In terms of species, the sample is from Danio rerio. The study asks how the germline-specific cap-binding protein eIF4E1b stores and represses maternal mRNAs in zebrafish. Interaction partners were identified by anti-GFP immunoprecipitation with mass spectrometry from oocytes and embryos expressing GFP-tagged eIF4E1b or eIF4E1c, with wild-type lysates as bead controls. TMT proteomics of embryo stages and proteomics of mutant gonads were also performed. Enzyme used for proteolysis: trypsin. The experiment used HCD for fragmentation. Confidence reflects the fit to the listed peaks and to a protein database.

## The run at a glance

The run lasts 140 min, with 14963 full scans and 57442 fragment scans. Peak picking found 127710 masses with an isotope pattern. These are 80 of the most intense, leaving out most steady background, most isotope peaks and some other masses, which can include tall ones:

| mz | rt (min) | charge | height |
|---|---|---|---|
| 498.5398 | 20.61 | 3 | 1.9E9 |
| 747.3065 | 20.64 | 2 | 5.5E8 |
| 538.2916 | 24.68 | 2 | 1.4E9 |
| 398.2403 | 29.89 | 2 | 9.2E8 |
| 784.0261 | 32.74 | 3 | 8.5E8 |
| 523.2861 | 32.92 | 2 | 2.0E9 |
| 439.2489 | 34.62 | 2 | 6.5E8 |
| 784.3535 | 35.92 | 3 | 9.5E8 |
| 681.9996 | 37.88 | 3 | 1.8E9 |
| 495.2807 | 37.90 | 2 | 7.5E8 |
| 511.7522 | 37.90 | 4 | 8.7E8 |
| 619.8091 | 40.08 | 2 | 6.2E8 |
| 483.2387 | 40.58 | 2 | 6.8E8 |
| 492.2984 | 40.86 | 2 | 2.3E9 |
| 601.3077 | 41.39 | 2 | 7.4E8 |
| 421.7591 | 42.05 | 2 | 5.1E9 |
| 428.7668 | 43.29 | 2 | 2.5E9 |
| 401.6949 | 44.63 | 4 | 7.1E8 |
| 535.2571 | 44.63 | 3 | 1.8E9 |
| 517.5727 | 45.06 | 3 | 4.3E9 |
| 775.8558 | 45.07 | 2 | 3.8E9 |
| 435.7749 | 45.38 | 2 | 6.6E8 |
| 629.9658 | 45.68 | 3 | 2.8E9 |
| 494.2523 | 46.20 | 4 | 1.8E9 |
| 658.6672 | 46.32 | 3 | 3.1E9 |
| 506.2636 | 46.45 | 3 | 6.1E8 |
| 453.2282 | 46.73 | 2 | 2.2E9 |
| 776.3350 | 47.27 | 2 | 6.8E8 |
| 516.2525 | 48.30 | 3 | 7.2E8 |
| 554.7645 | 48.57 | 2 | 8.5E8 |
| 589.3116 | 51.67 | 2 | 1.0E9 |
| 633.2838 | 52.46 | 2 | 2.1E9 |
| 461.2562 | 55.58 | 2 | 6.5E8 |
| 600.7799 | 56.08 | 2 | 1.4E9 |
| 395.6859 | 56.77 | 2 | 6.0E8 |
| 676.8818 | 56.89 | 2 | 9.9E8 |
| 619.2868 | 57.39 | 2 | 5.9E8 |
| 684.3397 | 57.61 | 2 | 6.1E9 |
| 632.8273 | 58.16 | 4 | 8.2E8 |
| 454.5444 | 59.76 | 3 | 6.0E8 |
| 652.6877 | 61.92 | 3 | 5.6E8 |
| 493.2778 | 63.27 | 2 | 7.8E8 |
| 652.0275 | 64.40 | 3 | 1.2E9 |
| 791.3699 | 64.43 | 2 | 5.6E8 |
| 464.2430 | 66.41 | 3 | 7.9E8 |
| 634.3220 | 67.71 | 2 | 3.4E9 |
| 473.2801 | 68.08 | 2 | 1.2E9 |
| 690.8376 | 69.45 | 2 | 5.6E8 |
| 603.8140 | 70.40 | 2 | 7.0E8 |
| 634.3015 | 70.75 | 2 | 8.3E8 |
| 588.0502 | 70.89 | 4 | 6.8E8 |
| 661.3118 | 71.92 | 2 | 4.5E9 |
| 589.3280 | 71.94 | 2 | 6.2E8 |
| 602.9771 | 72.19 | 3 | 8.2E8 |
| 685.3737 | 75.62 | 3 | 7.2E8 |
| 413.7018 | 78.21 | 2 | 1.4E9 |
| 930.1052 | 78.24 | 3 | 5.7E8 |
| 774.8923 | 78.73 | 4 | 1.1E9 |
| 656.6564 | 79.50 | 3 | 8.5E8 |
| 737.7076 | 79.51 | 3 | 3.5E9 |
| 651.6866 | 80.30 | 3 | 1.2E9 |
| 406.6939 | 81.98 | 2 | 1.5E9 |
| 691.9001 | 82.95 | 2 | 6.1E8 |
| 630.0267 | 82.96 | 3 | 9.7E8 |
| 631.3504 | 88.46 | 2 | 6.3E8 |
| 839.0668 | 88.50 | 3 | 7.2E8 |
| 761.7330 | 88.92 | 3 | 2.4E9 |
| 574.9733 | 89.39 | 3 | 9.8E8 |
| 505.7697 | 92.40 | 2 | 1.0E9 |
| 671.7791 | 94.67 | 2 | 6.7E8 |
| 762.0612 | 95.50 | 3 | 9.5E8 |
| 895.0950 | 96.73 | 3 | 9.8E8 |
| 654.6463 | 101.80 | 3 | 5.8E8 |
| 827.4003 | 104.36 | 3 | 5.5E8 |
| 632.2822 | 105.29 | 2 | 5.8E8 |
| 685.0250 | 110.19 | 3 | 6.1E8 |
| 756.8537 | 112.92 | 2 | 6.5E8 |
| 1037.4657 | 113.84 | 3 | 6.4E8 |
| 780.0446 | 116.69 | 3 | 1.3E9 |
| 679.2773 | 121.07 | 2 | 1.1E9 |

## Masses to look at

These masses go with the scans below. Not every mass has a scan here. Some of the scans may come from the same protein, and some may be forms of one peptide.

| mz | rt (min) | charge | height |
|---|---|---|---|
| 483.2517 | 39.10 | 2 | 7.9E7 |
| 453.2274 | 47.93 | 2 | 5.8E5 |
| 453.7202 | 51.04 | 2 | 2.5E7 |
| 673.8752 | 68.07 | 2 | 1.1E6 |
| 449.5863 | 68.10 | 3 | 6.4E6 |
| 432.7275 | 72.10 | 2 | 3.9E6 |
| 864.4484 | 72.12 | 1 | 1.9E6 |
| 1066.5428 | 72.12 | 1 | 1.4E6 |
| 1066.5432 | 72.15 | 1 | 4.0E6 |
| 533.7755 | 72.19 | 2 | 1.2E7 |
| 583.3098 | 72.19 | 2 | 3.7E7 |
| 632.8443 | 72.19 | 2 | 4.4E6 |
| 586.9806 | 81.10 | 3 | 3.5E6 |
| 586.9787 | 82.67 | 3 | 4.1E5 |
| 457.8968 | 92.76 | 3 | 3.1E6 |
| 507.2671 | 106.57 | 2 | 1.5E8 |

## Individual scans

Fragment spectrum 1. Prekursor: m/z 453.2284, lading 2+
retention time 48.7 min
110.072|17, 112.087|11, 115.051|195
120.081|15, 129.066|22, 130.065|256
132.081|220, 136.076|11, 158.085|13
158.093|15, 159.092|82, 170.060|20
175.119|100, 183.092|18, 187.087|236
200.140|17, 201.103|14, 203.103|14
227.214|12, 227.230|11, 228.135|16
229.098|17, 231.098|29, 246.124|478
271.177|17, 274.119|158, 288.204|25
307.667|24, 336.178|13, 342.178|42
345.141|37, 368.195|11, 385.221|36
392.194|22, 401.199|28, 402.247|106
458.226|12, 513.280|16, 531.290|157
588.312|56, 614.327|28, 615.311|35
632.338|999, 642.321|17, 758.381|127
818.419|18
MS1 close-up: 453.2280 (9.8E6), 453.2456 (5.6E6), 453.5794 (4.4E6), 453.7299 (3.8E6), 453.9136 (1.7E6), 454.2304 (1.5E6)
Labelled peaks: 175.119 y1 +R, 288.204 y2 +L, 402.247 y3 +N, 531.290 y4 +E, 632.338 y5 +T, 818.419 y6 +W, 274.119 b2 +SW, 158.093 y1-NH3, 271.177 y2-NH3, 385.221 y3-NH3, 513.280 y4-H2O, 614.327 y5-H2O, 615.311 y5-NH3, 307.667 y5-H2O²⁺, 401.199 y6-NH3²⁺, 246.124 a2, 200.140 internal NL-CO, 203.103 internal TE-CO, 228.135 internal NL, 231.098 internal TE, 345.141 internal TEN, 458.226 internal TENL, 112.087 imm. R-NH3, 159.092 imm. W
First choice: SWTENLR
Posterior probability: 99%
Protein: Eukaryotic translation initiation factor 4E family member 1c isoform X1 (eif4e1c, A0AC58H109)

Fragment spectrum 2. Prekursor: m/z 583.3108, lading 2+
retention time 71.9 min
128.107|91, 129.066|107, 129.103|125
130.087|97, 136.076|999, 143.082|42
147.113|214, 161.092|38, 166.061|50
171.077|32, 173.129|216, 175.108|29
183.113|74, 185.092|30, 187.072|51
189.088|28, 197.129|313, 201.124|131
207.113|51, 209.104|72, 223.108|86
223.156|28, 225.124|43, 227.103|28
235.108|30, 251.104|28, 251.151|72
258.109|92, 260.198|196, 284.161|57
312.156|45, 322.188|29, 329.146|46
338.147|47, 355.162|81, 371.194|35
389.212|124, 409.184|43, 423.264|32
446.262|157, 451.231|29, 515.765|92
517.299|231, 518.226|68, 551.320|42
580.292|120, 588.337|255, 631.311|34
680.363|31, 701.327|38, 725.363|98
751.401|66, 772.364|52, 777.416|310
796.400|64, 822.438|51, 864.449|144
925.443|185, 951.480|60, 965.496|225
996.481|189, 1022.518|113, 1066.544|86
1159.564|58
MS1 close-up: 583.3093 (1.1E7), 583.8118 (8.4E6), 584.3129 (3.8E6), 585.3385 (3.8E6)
Labelled peaks: 147.113 y1 +K, 260.198 y2 +I, 423.264 y3 +Y, 551.320 y4 +Q, 680.363 y5 +E, 777.416 y6 +P, 389.212 y6²⁺, 864.449 y7 +S, 965.496 y8 +T, 1066.544 y9 +T, 201.124 b2 +VT, 129.103 y1-H2O, 130.087 y1-NH3, 183.113 b2-H2O, 284.161 b3-H2O, 371.194 b4-H2O, 173.129 a2, 161.092 internal TS-CO, 171.077 internal TS-H2O, 185.092 internal SP, 189.088 internal TS, 227.103 internal PE, 258.109 internal EQ, 355.162 internal PEQ, 518.226 internal PEQY, 631.311 internal PEQYI, 136.076 imm. Y
First choice: VTTSPEQYIK
Posterior probability: 99%
Protein: Eukaryotic translation initiation factor 4E family member 1c isoform X1 (eif4e1c, A0AC58H109)

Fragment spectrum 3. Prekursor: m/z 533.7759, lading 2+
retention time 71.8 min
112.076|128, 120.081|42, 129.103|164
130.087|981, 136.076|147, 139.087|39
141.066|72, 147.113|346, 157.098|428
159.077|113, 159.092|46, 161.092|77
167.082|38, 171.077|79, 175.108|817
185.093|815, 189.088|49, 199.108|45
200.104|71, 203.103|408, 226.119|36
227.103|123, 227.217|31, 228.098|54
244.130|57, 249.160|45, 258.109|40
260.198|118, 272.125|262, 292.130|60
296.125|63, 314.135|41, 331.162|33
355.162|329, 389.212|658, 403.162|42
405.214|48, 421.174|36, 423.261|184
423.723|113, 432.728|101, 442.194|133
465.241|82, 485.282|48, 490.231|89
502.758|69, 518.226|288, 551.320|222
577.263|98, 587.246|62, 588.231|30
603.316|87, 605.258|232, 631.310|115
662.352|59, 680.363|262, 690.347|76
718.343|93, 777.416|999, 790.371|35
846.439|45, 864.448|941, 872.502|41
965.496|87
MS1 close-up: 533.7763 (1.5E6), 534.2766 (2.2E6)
Against scan 2, this peptide measures about 99.07 Da lighter. The two peak together, so the shorter may have broken off the longer in the ion source. The peaks in common include that scan's y2, y3, y4, y5, y6, y6²⁺, y7 and y8.
Labelled peaks: 147.113 y1 +K, 260.198 y2 +I, 423.261 y3 +Y, 551.320 y4 +Q, 680.363 y5 +E, 777.416 y6 +P, 389.212 y6²⁺, 864.448 y7 +S, 432.728 y7²⁺, 965.496 y8 +T, 203.103 b2 +TT, 129.103 y1-H2O, 130.087 y1-NH3, 662.352 y5-H2O, 846.439 y7-H2O, 423.723 y7-H2O²⁺, 185.093 b2-H2O, 272.125 b3-H2O, 175.108 a2, 161.092 internal TS-CO, 171.077 internal TS-H2O, 189.088 internal TS, 199.108 internal PE-CO, 227.103 internal PE, 258.109 internal EQ, 292.130 internal QY, 296.125 internal SPE-H2O, 314.135 internal SPE, 355.162 internal PEQ, 403.162 internal EQY-H2O, 405.214 internal QYI, 421.174 internal EQY, 442.194 internal SPEQ, 518.226 internal PEQY, 631.310 internal PEQYI, 136.076 imm. Y
First choice: TTSPEQYIK
Posterior probability: 99%
Protein: Eukaryotic translation initiation factor 4E family member 1c isoform X1 (eif4e1c, A0AC58H109)

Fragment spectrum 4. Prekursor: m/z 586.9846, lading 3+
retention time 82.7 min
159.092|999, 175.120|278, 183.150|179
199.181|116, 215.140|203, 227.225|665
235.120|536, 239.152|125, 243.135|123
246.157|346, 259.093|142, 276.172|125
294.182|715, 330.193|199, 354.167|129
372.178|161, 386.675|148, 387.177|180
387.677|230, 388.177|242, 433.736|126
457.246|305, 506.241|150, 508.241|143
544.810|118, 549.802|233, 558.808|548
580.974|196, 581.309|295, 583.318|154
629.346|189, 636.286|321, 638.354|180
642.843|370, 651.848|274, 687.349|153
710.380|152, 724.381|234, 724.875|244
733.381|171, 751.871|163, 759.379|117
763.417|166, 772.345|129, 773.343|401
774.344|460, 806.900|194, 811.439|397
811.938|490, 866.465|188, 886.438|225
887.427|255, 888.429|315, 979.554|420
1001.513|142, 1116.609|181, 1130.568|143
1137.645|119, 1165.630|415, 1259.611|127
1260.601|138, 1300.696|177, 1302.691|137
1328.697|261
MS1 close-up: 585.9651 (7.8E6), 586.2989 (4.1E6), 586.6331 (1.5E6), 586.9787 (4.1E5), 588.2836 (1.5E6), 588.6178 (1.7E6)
Labelled peaks: 294.182 y2 +FK, 457.246 y3 +Y, 811.439 y12²⁺, 235.120 b2 +HP, 1116.609 b9, 558.808 b9²⁺, 1302.691 b10 +W, 651.848 b10²⁺, 733.381 b11²⁺ +Y, 276.172 y2-H2O, 330.193 b3-H2O, 549.802 b9-H2O²⁺, 642.843 b10-H2O²⁺, 724.381 b11-H2O²⁺, 580.974 p-H2O³⁺, 581.309 p-NH3³⁺, 159.092 imm. W, 811.938 y12²⁺ 13C
First choice: HPLQNRWALWYFK
Posterior probability: 90%
Protein: Eukaryotic translation initiation factor 4E family member 1c isoform X1 (eif4e1c, A0AC58H109)

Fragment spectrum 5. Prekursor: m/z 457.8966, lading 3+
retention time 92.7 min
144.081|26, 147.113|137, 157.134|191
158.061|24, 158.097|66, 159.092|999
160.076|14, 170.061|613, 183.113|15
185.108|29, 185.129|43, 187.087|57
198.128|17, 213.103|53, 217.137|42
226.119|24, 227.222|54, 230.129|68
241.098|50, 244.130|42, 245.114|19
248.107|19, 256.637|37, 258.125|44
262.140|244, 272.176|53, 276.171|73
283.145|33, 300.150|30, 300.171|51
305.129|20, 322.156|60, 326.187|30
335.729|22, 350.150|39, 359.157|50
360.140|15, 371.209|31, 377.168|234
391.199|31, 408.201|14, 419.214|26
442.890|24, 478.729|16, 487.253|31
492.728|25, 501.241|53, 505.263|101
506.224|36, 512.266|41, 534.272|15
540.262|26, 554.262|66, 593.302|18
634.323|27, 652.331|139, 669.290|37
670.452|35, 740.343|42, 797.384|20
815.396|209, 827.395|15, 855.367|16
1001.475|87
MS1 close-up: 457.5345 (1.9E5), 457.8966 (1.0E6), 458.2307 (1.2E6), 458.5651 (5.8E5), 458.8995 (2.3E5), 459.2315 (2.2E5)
Labelled peaks: 147.113 y1 +K, 262.140 y2 +D, 377.168 y3 +N[Deamidated], 505.263 y4 +K, 652.331 y5 +F, 815.396 y6 +Y, 408.201 y6²⁺, 1001.475 y7 +W, 501.241 y7²⁺, 593.302 y9²⁺ +AL, 258.125 b2 +WA, 371.209 b3 +L, 244.130 y2-H2O, 245.114 y2-NH3, 359.157 y3-H2O, 360.140 y3-NH3, 487.253 y4-H2O, 634.323 y5-H2O, 797.384 y6-H2O, 492.728 y7-NH3²⁺, 230.129 a2, 157.134 internal AL-CO, 185.129 internal AL, 272.176 internal LW-CO, 276.171 internal FK, 300.171 internal LW, 322.156 internal WY-CO, 350.150 internal WY, 391.199 internal FKN[Deamidated], 506.224 internal FKN[Deamidated]D, 534.272 internal ALWY, 554.262 internal YFKN[Deamidated], 159.092 imm. W
First choice: WALWYFKN[Deamidated]DK
Posterior probability: 99%
Protein: Eukaryotic translation initiation factor 4E family member 1c isoform X1 (eif4e1c, A0AC58H109)

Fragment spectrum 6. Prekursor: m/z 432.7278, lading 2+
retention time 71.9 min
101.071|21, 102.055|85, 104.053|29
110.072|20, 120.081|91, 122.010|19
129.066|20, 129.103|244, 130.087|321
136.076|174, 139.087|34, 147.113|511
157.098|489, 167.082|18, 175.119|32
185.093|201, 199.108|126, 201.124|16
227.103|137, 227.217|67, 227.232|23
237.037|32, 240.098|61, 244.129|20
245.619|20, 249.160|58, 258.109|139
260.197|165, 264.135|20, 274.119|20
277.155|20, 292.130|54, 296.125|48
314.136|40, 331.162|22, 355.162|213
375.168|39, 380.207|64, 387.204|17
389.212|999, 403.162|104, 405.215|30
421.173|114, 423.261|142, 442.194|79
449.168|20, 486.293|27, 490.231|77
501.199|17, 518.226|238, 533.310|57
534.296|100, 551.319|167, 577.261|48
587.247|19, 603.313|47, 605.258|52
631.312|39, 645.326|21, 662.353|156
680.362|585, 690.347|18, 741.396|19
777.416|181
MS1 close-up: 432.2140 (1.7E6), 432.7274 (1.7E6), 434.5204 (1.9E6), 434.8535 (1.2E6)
Compared with scan 3, the neutral mass is about 202.10 Da lighter. Recurring here: scan 3's y1, y2, y3, y4, y5, y6 and y6²⁺.
Labelled peaks: 147.113 y1 +K, 260.197 y2 +I, 423.261 y3 +Y, 551.319 y4 +Q, 680.362 y5 +E, 777.416 y6 +P, 389.212 y6²⁺, 185.093 b2 +SP, 314.136 b3 +E, 442.194 b4 +Q, 605.258 b5 +Y, 129.103 y1-H2O, 130.087 y1-NH3, 533.310 y4-H2O, 534.296 y4-NH3, 662.353 y5-H2O, 380.207 y6-H2O²⁺, 167.082 b2-H2O, 296.125 b3-H2O, 587.247 b5-H2O, 157.098 a2, 577.261 a5, 199.108 internal PE-CO, 227.103 internal PE, 240.098 internal EQ-H2O, 249.160 internal YI-CO, 258.109 internal EQ, 264.135 internal QY-CO, 277.155 internal YI, 292.130 internal QY, 355.162 internal PEQ, 403.162 internal EQY-H2O, 405.215 internal QYI, 421.173 internal EQY, 518.226 internal PEQY, 631.312 internal PEQYI, 101.071 imm. Q, 102.055 imm. E, 136.076 imm. Y
First choice: SPEQYIK
Posterior probability: 99%
Protein: Eukaryotic translation initiation factor 4E family member 1c isoform X1 (eif4e1c, A0AC58H109)

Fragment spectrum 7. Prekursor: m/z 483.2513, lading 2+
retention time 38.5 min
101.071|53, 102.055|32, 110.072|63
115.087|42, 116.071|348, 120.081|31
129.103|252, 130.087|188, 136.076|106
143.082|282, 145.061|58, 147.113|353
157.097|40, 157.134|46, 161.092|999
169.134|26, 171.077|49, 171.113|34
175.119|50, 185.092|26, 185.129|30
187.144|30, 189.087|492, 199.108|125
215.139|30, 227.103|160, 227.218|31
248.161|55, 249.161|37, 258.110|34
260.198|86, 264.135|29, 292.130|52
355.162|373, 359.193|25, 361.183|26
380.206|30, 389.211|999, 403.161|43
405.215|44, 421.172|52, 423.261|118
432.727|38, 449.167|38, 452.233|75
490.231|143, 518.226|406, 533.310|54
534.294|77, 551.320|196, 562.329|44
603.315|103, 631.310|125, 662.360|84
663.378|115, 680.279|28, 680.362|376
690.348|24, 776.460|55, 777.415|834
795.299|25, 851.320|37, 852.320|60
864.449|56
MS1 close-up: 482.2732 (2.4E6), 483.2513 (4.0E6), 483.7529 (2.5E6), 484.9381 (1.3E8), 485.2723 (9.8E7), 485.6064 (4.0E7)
Compared with scan 6, the neutral mass is about 101.05 Da heavier. Shared peaks include scan 6's y1, y2, y3, y4, y5, y6 and y6²⁺.
Labelled peaks: 147.113 y1 +K, 260.198 y2 +I, 423.261 y3 +Y, 551.320 y4 +Q, 680.362 y5 +E, 777.415 y6 +P, 389.211 y6²⁺, 864.449 y7 +S, 432.727 y7²⁺, 189.087 b2 +TS, 129.103 y1-H2O, 130.087 y1-NH3, 533.310 y4-H2O, 534.294 y4-NH3, 380.206 y6-H2O²⁺, 171.077 b2-H2O, 161.092 a2, 157.097 internal SP-CO, 185.092 internal SP, 199.108 internal PE-CO, 227.103 internal PE, 258.110 internal EQ, 264.135 internal QY-CO, 292.130 internal QY, 355.162 internal PEQ, 403.161 internal EQY-H2O, 405.215 internal QYI, 421.172 internal EQY, 518.226 internal PEQY, 631.310 internal PEQYI, 101.071 imm. Q, 102.055 imm. E, 136.076 imm. Y
First choice: TSPEQYIK
Posterior probability: 99%
Protein: Eukaryotic translation initiation factor 4E family member 1c isoform X1 (eif4e1c, A0AC58H109)

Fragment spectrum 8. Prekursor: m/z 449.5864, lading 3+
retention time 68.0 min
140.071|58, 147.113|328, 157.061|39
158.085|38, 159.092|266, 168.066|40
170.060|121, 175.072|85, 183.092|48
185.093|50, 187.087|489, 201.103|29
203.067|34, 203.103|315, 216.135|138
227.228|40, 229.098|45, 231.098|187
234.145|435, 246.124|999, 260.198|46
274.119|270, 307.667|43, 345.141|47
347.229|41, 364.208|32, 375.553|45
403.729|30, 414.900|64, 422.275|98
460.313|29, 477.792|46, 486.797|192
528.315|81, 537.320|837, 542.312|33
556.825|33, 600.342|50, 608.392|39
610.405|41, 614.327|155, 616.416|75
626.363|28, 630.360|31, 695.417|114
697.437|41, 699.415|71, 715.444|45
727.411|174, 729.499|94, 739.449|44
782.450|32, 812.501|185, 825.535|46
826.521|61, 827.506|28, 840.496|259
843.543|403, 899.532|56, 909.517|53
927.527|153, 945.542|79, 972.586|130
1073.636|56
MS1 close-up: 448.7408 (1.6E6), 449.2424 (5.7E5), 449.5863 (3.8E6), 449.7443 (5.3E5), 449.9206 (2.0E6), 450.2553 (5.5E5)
Against scan 1, the neutral mass is about 441.30 Da heavier. Recurring here: that scan's b2. Moved by the same mass: scan 1's y1 to 616.416 (y5 here), y2 to 729.499 (y6 here), y3 to 843.543 (y7 here), y4 to 972.586 (y8 here), y5 to 1073.636 (y9 here).
Labelled peaks: 147.113 y1 +K, 234.145 y2 +S, 347.229 y3 +I, 460.313 y4 +L, 616.416 y5 +R, 729.499 y6 +L, 843.543 y7 +N, 422.275 y7²⁺, 972.586 y8 +E, 486.797 y8²⁺, 1073.636 y9 +T, 537.320 y9²⁺, 630.360 y10²⁺ +W, 274.119 b2 +SW, 216.135 y2-H2O, 825.535 y7-H2O, 826.521 y7-NH3, 477.792 y8-H2O²⁺, 528.315 y9-H2O²⁺, 246.124 a2, 203.103 internal TE-CO, 231.098 internal TE, 345.141 internal TEN, 159.092 imm. W
First choice: SWTENLRLISK
Posterior probability: 99%
Protein: Eukaryotic translation initiation factor 4E family member 1c isoform X1 (eif4e1c, A0AC58H109)

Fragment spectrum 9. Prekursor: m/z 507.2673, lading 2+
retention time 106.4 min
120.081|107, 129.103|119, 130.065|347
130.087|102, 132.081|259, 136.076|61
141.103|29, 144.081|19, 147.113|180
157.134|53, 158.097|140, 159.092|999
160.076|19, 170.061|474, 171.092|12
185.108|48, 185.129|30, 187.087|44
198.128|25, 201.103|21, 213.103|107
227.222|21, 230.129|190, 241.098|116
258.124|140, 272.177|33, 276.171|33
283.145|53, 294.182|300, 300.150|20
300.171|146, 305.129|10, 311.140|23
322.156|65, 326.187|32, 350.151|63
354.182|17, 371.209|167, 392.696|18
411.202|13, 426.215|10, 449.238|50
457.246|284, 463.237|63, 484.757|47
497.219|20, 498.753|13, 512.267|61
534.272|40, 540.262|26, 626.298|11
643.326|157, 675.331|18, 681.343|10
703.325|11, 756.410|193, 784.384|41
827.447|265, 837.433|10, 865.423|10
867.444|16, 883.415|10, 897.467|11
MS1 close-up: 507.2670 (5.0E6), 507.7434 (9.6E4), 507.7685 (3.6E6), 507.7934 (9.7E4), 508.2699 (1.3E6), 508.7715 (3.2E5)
Relative to scan 5, the neutral mass is about 358.15 Da lighter. The peaks in common include scan 5's b2, b3 and y1. Shifted by that mass: that scan's y5 to 294.182 (y2 here), y6 to 457.246 (y3 here), y7 to 643.326 (y4 here).
Labelled peaks: 147.113 y1 +K, 294.182 y2 +F, 457.246 y3 +Y, 643.326 y4 +W, 756.410 y5 +L, 827.447 y6 +A, 258.124 b2 +WA, 371.209 b3 +L, 129.103 y1-H2O, 130.087 y1-NH3, 276.171 y2-H2O, 626.298 y4-NH3, 230.129 a2, 498.753 p-NH3²⁺, 157.134 internal AL-CO, 185.129 internal AL, 272.177 internal LW-CO, 283.145 internal YF-CO, 300.171 internal LW, 311.140 internal YF, 322.156 internal WY-CO, 350.151 internal WY, 463.237 internal LWY, 497.219 internal WYF, 534.272 internal ALWY, 120.081 imm. F, 136.076 imm. Y, 159.092 imm. W
First choice: WALWYFK
Posterior probability: 99%
Protein: Eukaryotic translation initiation factor 4E family member 1c isoform X1 (eif4e1c, A0AC58H109)

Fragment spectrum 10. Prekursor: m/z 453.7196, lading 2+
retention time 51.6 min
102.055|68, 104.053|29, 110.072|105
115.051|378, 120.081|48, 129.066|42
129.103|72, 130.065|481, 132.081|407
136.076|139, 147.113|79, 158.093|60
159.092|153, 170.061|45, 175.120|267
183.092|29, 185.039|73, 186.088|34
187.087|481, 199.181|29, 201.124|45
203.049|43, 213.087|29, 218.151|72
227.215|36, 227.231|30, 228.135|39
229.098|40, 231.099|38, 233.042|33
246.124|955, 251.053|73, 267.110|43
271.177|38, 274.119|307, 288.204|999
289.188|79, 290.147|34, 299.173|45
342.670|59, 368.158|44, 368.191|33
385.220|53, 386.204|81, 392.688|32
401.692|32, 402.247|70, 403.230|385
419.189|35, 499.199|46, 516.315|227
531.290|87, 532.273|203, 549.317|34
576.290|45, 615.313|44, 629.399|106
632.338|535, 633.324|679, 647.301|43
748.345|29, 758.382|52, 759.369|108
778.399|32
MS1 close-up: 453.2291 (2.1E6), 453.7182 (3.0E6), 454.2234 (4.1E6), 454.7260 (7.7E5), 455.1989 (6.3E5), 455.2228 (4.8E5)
Relative to scan 1, the neutral mass is about 0.98 Da heavier. The peaks in common include scan 1's b2, y1 and y2. Moved by the same mass: that scan's y3 to 403.230, y4 to 532.273, y5 to 633.324.
Labelled peaks: 175.120 y1 +R, 288.204 y2 +L, 403.230 y3 +N[Deamidated], 532.273 y4 +E, 633.324 y5 +T, 274.119 b2 +SW, 158.093 y1-NH3, 271.177 y2-NH3, 385.220 y3-H2O, 386.204 y3-NH3, 615.313 y5-H2O, 401.692 y6-NH3²⁺, 246.124 a2, 213.087 internal TE-H2O, 231.099 internal TE, 102.055 imm. E, 159.092 imm. W
First choice: SWTEN[Deamidated]LR
Posterior probability: 99%
Protein: Eukaryotic translation initiation factor 4E family member 1c isoform X1 (eif4e1c, A0AC58H109)

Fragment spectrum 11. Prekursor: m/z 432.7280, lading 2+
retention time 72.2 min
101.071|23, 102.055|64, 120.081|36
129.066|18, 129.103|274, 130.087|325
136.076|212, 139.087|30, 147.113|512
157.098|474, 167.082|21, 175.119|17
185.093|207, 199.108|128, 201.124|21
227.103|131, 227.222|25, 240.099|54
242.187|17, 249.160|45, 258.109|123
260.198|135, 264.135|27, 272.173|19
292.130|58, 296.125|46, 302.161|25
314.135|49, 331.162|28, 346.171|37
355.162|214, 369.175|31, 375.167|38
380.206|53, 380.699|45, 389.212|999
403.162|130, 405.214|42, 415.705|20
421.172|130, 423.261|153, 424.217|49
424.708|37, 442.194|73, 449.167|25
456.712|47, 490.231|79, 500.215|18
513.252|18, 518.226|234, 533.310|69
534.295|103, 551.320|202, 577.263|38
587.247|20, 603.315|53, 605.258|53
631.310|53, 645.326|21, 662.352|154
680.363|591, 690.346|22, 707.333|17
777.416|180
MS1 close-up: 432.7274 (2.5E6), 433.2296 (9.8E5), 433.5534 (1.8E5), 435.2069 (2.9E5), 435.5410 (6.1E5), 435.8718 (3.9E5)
The same precursor as scan 6 and at about the same time. Recurring here: that scan's b5, y1, y2, y3, y4, y5, y6 and y6²⁺.
Labelled peaks: 147.113 y1 +K, 260.198 y2 +I, 423.261 y3 +Y, 551.320 y4 +Q, 680.363 y5 +E, 777.416 y6 +P, 389.212 y6²⁺, 185.093 b2 +SP, 314.135 b3 +E, 442.194 b4 +Q, 605.258 b5 +Y, 129.103 y1-H2O, 130.087 y1-NH3, 242.187 y2-H2O, 533.310 y4-H2O, 534.295 y4-NH3, 662.352 y5-H2O, 380.206 y6-H2O²⁺, 380.699 y6-NH3²⁺, 167.082 b2-H2O, 296.125 b3-H2O, 587.247 b5-H2O, 157.098 a2, 577.263 a5, 424.217 p-NH3²⁺, 199.108 internal PE-CO, 227.103 internal PE, 240.099 internal EQ-H2O, 258.109 internal EQ, 264.135 internal QY-CO, 292.130 internal QY, 355.162 internal PEQ, 403.162 internal EQY-H2O, 405.214 internal QYI, 421.172 internal EQY, 518.226 internal PEQY, 631.310 internal PEQYI, 101.071 imm. Q, 102.055 imm. E, 136.076 imm. Y
First choice: SPEQYIK
Posterior probability: 99%
Protein: Eukaryotic translation initiation factor 4E family member 1c isoform X1 (eif4e1c, A0AC58H109)

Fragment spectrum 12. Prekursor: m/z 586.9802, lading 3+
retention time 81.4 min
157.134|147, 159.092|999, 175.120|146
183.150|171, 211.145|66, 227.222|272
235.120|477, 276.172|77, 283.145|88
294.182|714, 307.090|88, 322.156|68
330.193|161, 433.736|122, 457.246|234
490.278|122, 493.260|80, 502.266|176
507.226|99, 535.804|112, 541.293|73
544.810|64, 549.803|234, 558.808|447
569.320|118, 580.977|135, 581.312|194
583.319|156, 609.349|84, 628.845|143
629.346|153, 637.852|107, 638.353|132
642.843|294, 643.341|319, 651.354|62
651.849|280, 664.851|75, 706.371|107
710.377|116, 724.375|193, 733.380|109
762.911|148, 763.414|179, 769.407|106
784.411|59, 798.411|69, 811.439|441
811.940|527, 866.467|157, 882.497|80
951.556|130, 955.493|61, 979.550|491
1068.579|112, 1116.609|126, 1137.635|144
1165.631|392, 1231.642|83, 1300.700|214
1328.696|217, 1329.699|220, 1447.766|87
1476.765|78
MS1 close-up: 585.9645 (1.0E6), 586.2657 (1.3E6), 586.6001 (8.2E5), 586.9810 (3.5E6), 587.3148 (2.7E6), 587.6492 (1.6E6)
Same precursor as scan 4. Recurring here: scan 4's b2, b9, b9²⁺, b10²⁺, b11²⁺, y2, y3 and y12²⁺.
Labelled peaks: 294.182 y2 +FK, 457.246 y3 +Y, 706.371 y10²⁺, 762.911 y11²⁺ +L, 811.439 y12²⁺ +P, 541.293 y12³⁺, 235.120 b2 +HP, 502.266 b8²⁺, 1116.609 b9 +L, 558.808 b9²⁺, 651.849 b10²⁺ +W, 733.380 b11²⁺ +Y, 276.172 y2-H2O, 330.193 b3-H2O, 493.260 b8-H2O²⁺, 549.803 b9-H2O²⁺, 642.843 b10-H2O²⁺, 643.341 b10-NH3²⁺, 724.375 b11-H2O²⁺, 580.977 p-H2O³⁺, 183.150 internal PL-CO, 211.145 internal PL, 609.349 internal PLQNR, 159.092 imm. W, 581.312 p-H2O³⁺ 13C, 763.414 y11²⁺ 13C, 811.940 y12²⁺ 13C
First choice: HPLQNRWALWYFK
Posterior probability: 99%
Protein: Eukaryotic translation initiation factor 4E family member 1c isoform X1 (eif4e1c, A0AC58H109)

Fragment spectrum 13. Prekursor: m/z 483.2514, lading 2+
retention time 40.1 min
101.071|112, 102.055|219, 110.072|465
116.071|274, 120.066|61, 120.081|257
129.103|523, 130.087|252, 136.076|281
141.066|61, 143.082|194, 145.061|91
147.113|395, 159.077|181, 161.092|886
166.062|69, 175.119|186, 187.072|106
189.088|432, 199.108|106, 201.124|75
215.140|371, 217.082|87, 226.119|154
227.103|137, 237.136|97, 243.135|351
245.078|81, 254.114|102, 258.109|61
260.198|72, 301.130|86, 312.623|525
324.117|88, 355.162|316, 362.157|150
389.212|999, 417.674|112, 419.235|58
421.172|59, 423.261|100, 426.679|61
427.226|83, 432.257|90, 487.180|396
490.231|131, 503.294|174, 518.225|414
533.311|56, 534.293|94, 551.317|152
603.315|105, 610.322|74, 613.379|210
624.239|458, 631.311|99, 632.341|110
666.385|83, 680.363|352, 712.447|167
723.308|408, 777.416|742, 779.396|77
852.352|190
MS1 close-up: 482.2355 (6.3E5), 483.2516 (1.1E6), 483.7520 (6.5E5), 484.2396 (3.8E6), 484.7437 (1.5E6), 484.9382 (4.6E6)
Same precursor as scan 7, but 2 min later. Recurring here: that scan's b2, y1, y2, y3, y4, y5, y6 and y6²⁺.
Labelled peaks: 147.113 y1 +K, 260.198 y2 +I, 423.261 y3 +Y, 551.317 y4 +Q, 680.363 y5 +E, 777.416 y6 +P, 389.212 y6²⁺, 189.088 b2 +TS, 129.103 y1-H2O, 130.087 y1-NH3, 533.311 y4-H2O, 534.293 y4-NH3, 161.092 a2, 355.162 internal PEQ, 421.172 internal EQY, 518.225 internal PEQY, 631.311 internal PEQYI, 101.071 imm. Q, 102.055 imm. E, 136.076 imm. Y
First choice: TSPEQYIK
Posterior probability: 99%
Protein: Eukaryotic translation initiation factor 4E family member 1c isoform X1 (eif4e1c, A0AC58H109)

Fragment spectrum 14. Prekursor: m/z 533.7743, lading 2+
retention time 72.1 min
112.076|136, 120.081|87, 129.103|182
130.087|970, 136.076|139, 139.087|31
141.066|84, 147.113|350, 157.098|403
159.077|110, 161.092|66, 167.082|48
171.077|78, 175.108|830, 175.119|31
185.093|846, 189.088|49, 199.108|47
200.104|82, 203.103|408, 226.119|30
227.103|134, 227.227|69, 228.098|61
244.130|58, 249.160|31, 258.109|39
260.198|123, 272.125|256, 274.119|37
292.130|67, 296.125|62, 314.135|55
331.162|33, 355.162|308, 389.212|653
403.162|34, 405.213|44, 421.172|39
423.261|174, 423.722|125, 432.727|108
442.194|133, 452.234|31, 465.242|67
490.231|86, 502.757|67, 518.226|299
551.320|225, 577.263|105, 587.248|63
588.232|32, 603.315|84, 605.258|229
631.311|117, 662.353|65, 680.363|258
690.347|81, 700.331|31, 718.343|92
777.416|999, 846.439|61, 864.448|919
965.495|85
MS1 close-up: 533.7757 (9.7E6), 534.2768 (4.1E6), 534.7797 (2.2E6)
The same precursor as scan 3 and at about the same time. Recurring here: that scan's y3, y4, y5, y6, y6²⁺, y7, y7²⁺ and y8.
Labelled peaks: 147.113 y1 +K, 260.198 y2 +I, 423.261 y3 +Y, 551.320 y4 +Q, 680.363 y5 +E, 777.416 y6 +P, 389.212 y6²⁺, 864.448 y7 +S, 432.727 y7²⁺, 965.495 y8 +T, 203.103 b2 +TT, 129.103 y1-H2O, 130.087 y1-NH3, 662.353 y5-H2O, 846.439 y7-H2O, 423.722 y7-H2O²⁺, 185.093 b2-H2O, 272.125 b3-H2O, 175.108 a2, 161.092 internal TS-CO, 171.077 internal TS-H2O, 189.088 internal TS, 199.108 internal PE-CO, 227.103 internal PE, 258.109 internal EQ, 292.130 internal QY, 296.125 internal SPE-H2O, 314.135 internal SPE, 355.162 internal PEQ, 403.162 internal EQY-H2O, 405.213 internal QYI, 421.172 internal EQY, 442.194 internal SPEQ, 518.226 internal PEQY, 631.311 internal PEQYI, 136.076 imm. Y
First choice: TTSPEQYIK
Posterior probability: 99%
Protein: Eukaryotic translation initiation factor 4E family member 1c isoform X1 (eif4e1c, A0AC58H109)

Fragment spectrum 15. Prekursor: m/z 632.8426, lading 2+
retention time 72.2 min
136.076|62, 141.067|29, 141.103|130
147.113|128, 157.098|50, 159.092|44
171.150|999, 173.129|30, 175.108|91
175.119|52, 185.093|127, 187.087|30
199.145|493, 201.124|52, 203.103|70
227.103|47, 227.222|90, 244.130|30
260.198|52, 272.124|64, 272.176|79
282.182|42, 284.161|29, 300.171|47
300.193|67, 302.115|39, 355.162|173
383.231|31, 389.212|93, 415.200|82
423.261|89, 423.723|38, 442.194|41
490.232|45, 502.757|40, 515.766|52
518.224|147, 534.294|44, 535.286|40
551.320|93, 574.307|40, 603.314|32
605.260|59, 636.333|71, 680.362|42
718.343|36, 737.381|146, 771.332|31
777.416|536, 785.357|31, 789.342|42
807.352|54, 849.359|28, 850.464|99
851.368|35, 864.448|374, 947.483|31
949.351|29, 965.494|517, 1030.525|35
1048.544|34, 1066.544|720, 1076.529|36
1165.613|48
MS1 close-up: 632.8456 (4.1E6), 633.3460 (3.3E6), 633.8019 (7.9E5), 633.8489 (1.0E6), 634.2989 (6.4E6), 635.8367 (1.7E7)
Relative to scan 2, the neutral mass is about 99.06 Da heavier. The two peak together, so the shorter may have broken off the longer in the ion source. Shared peaks include that scan's y3, y4, y5, y6, y6²⁺, y7, y8 and y9. Shifted by that mass: that scan's b2 to 300.193 (b3 here).
Labelled peaks: 147.113 y1 +K, 260.198 y2 +I, 423.261 y3 +Y, 551.320 y4 +Q, 680.362 y5 +E, 777.416 y6 +P, 389.212 y6²⁺, 864.448 y7 +S, 965.494 y8 +T, 1066.544 y9 +T, 1165.613 y10 +V, 199.145 b2 +VV, 300.193 b3 +T, 534.294 y4-NH3, 423.723 y7-H2O²⁺, 947.483 y8-H2O, 574.307 y10-H2O²⁺, 282.182 b3-H2O, 383.231 b4-H2O, 171.150 a2, 157.098 internal SP-CO, 173.129 internal VT-CO, 175.108 internal TT-CO, 185.093 internal SP, 201.124 internal VT, 203.103 internal TT, 227.103 internal PE, 355.162 internal PEQ, 442.194 internal SPEQ, 518.224 internal PEQY, 136.076 imm. Y
First choice: VVTTSPEQYIK
Posterior probability: 99%
Protein: Eukaryotic translation initiation factor 4E family member 1c isoform X1 (eif4e1c, A0AC58H109)

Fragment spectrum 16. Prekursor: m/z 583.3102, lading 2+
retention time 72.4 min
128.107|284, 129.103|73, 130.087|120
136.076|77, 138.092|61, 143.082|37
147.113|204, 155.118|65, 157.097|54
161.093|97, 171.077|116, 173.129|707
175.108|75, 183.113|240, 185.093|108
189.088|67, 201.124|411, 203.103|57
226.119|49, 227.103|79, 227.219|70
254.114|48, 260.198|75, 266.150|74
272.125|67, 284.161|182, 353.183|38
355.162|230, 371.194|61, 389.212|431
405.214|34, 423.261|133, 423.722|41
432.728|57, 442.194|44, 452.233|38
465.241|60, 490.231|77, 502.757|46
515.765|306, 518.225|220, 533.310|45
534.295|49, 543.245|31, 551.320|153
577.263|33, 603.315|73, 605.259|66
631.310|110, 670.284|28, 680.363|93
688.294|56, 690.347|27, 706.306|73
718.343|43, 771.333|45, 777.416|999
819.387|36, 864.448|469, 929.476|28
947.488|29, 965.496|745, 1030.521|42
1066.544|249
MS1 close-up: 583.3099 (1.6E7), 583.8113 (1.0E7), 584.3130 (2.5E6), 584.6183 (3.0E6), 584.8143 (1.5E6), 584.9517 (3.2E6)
Same precursor as scan 2 and at about the same time. Recurring here: scan 2's y3, y4, y5, y6, y6²⁺, y7, y8 and y9.
Labelled peaks: 147.113 y1 +K, 260.198 y2 +I, 423.261 y3 +Y, 551.320 y4 +Q, 680.363 y5 +E, 777.416 y6 +P, 389.212 y6²⁺, 864.448 y7 +S, 432.728 y7²⁺, 965.496 y8 +T, 1066.544 y9 +T, 201.124 b2 +VT, 129.103 y1-H2O, 130.087 y1-NH3, 533.310 y4-H2O, 534.295 y4-NH3, 423.722 y7-H2O²⁺, 947.488 y8-H2O, 183.113 b2-H2O, 284.161 b3-H2O, 371.194 b4-H2O, 173.129 a2, 157.097 internal SP-CO, 161.093 internal TS-CO, 171.077 internal TS-H2O, 175.108 internal TT-CO, 185.093 internal SP, 189.088 internal TS, 203.103 internal TT, 227.103 internal PE, 355.162 internal PEQ, 405.214 internal QYI, 442.194 internal SPEQ, 518.225 internal PEQY, 631.310 internal PEQYI, 136.076 imm. Y
First choice: VTTSPEQYIK
Posterior probability: 99%
Protein: Eukaryotic translation initiation factor 4E family member 1c isoform X1 (eif4e1c, A0AC58H109)

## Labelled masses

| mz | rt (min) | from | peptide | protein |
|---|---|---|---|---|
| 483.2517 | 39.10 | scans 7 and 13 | TSPEQYIK | eif4e1c |
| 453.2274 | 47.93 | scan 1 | SWTENLR | eif4e1c |
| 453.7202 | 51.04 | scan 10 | SWTEN[Deamidated]LR | eif4e1c |
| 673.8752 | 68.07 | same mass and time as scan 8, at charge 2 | SWTENLRLISK | eif4e1c |
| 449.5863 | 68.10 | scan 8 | SWTENLRLISK | eif4e1c |
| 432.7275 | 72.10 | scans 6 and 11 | SPEQYIK | eif4e1c |
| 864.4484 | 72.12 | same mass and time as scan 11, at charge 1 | SPEQYIK | eif4e1c |
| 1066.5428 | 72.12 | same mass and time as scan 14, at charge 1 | TTSPEQYIK | eif4e1c |
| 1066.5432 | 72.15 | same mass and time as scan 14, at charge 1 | TTSPEQYIK | eif4e1c |
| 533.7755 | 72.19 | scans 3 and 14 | TTSPEQYIK | eif4e1c |
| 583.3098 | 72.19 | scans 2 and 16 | VTTSPEQYIK | eif4e1c |
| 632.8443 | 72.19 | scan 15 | VVTTSPEQYIK | eif4e1c |
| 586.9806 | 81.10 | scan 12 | HPLQNRWALWYFK | eif4e1c |
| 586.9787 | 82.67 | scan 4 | HPLQNRWALWYFK | eif4e1c |
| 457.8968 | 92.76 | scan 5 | WALWYFKN[Deamidated]DK | eif4e1c |
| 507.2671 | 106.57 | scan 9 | WALWYFK | eif4e1c |

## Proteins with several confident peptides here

- Scans 1, 2, 3, 4, 5, 6, 7, 8, 9, 10, 11, 12, 13, 14, 15 and 16: 10 peptides of Eukaryotic translation initiation factor 4E family member 1c isoform X1 (eif4e1c, A0AC58H109). These scans cover residues 39-65 and 68-78 of its 264 residues.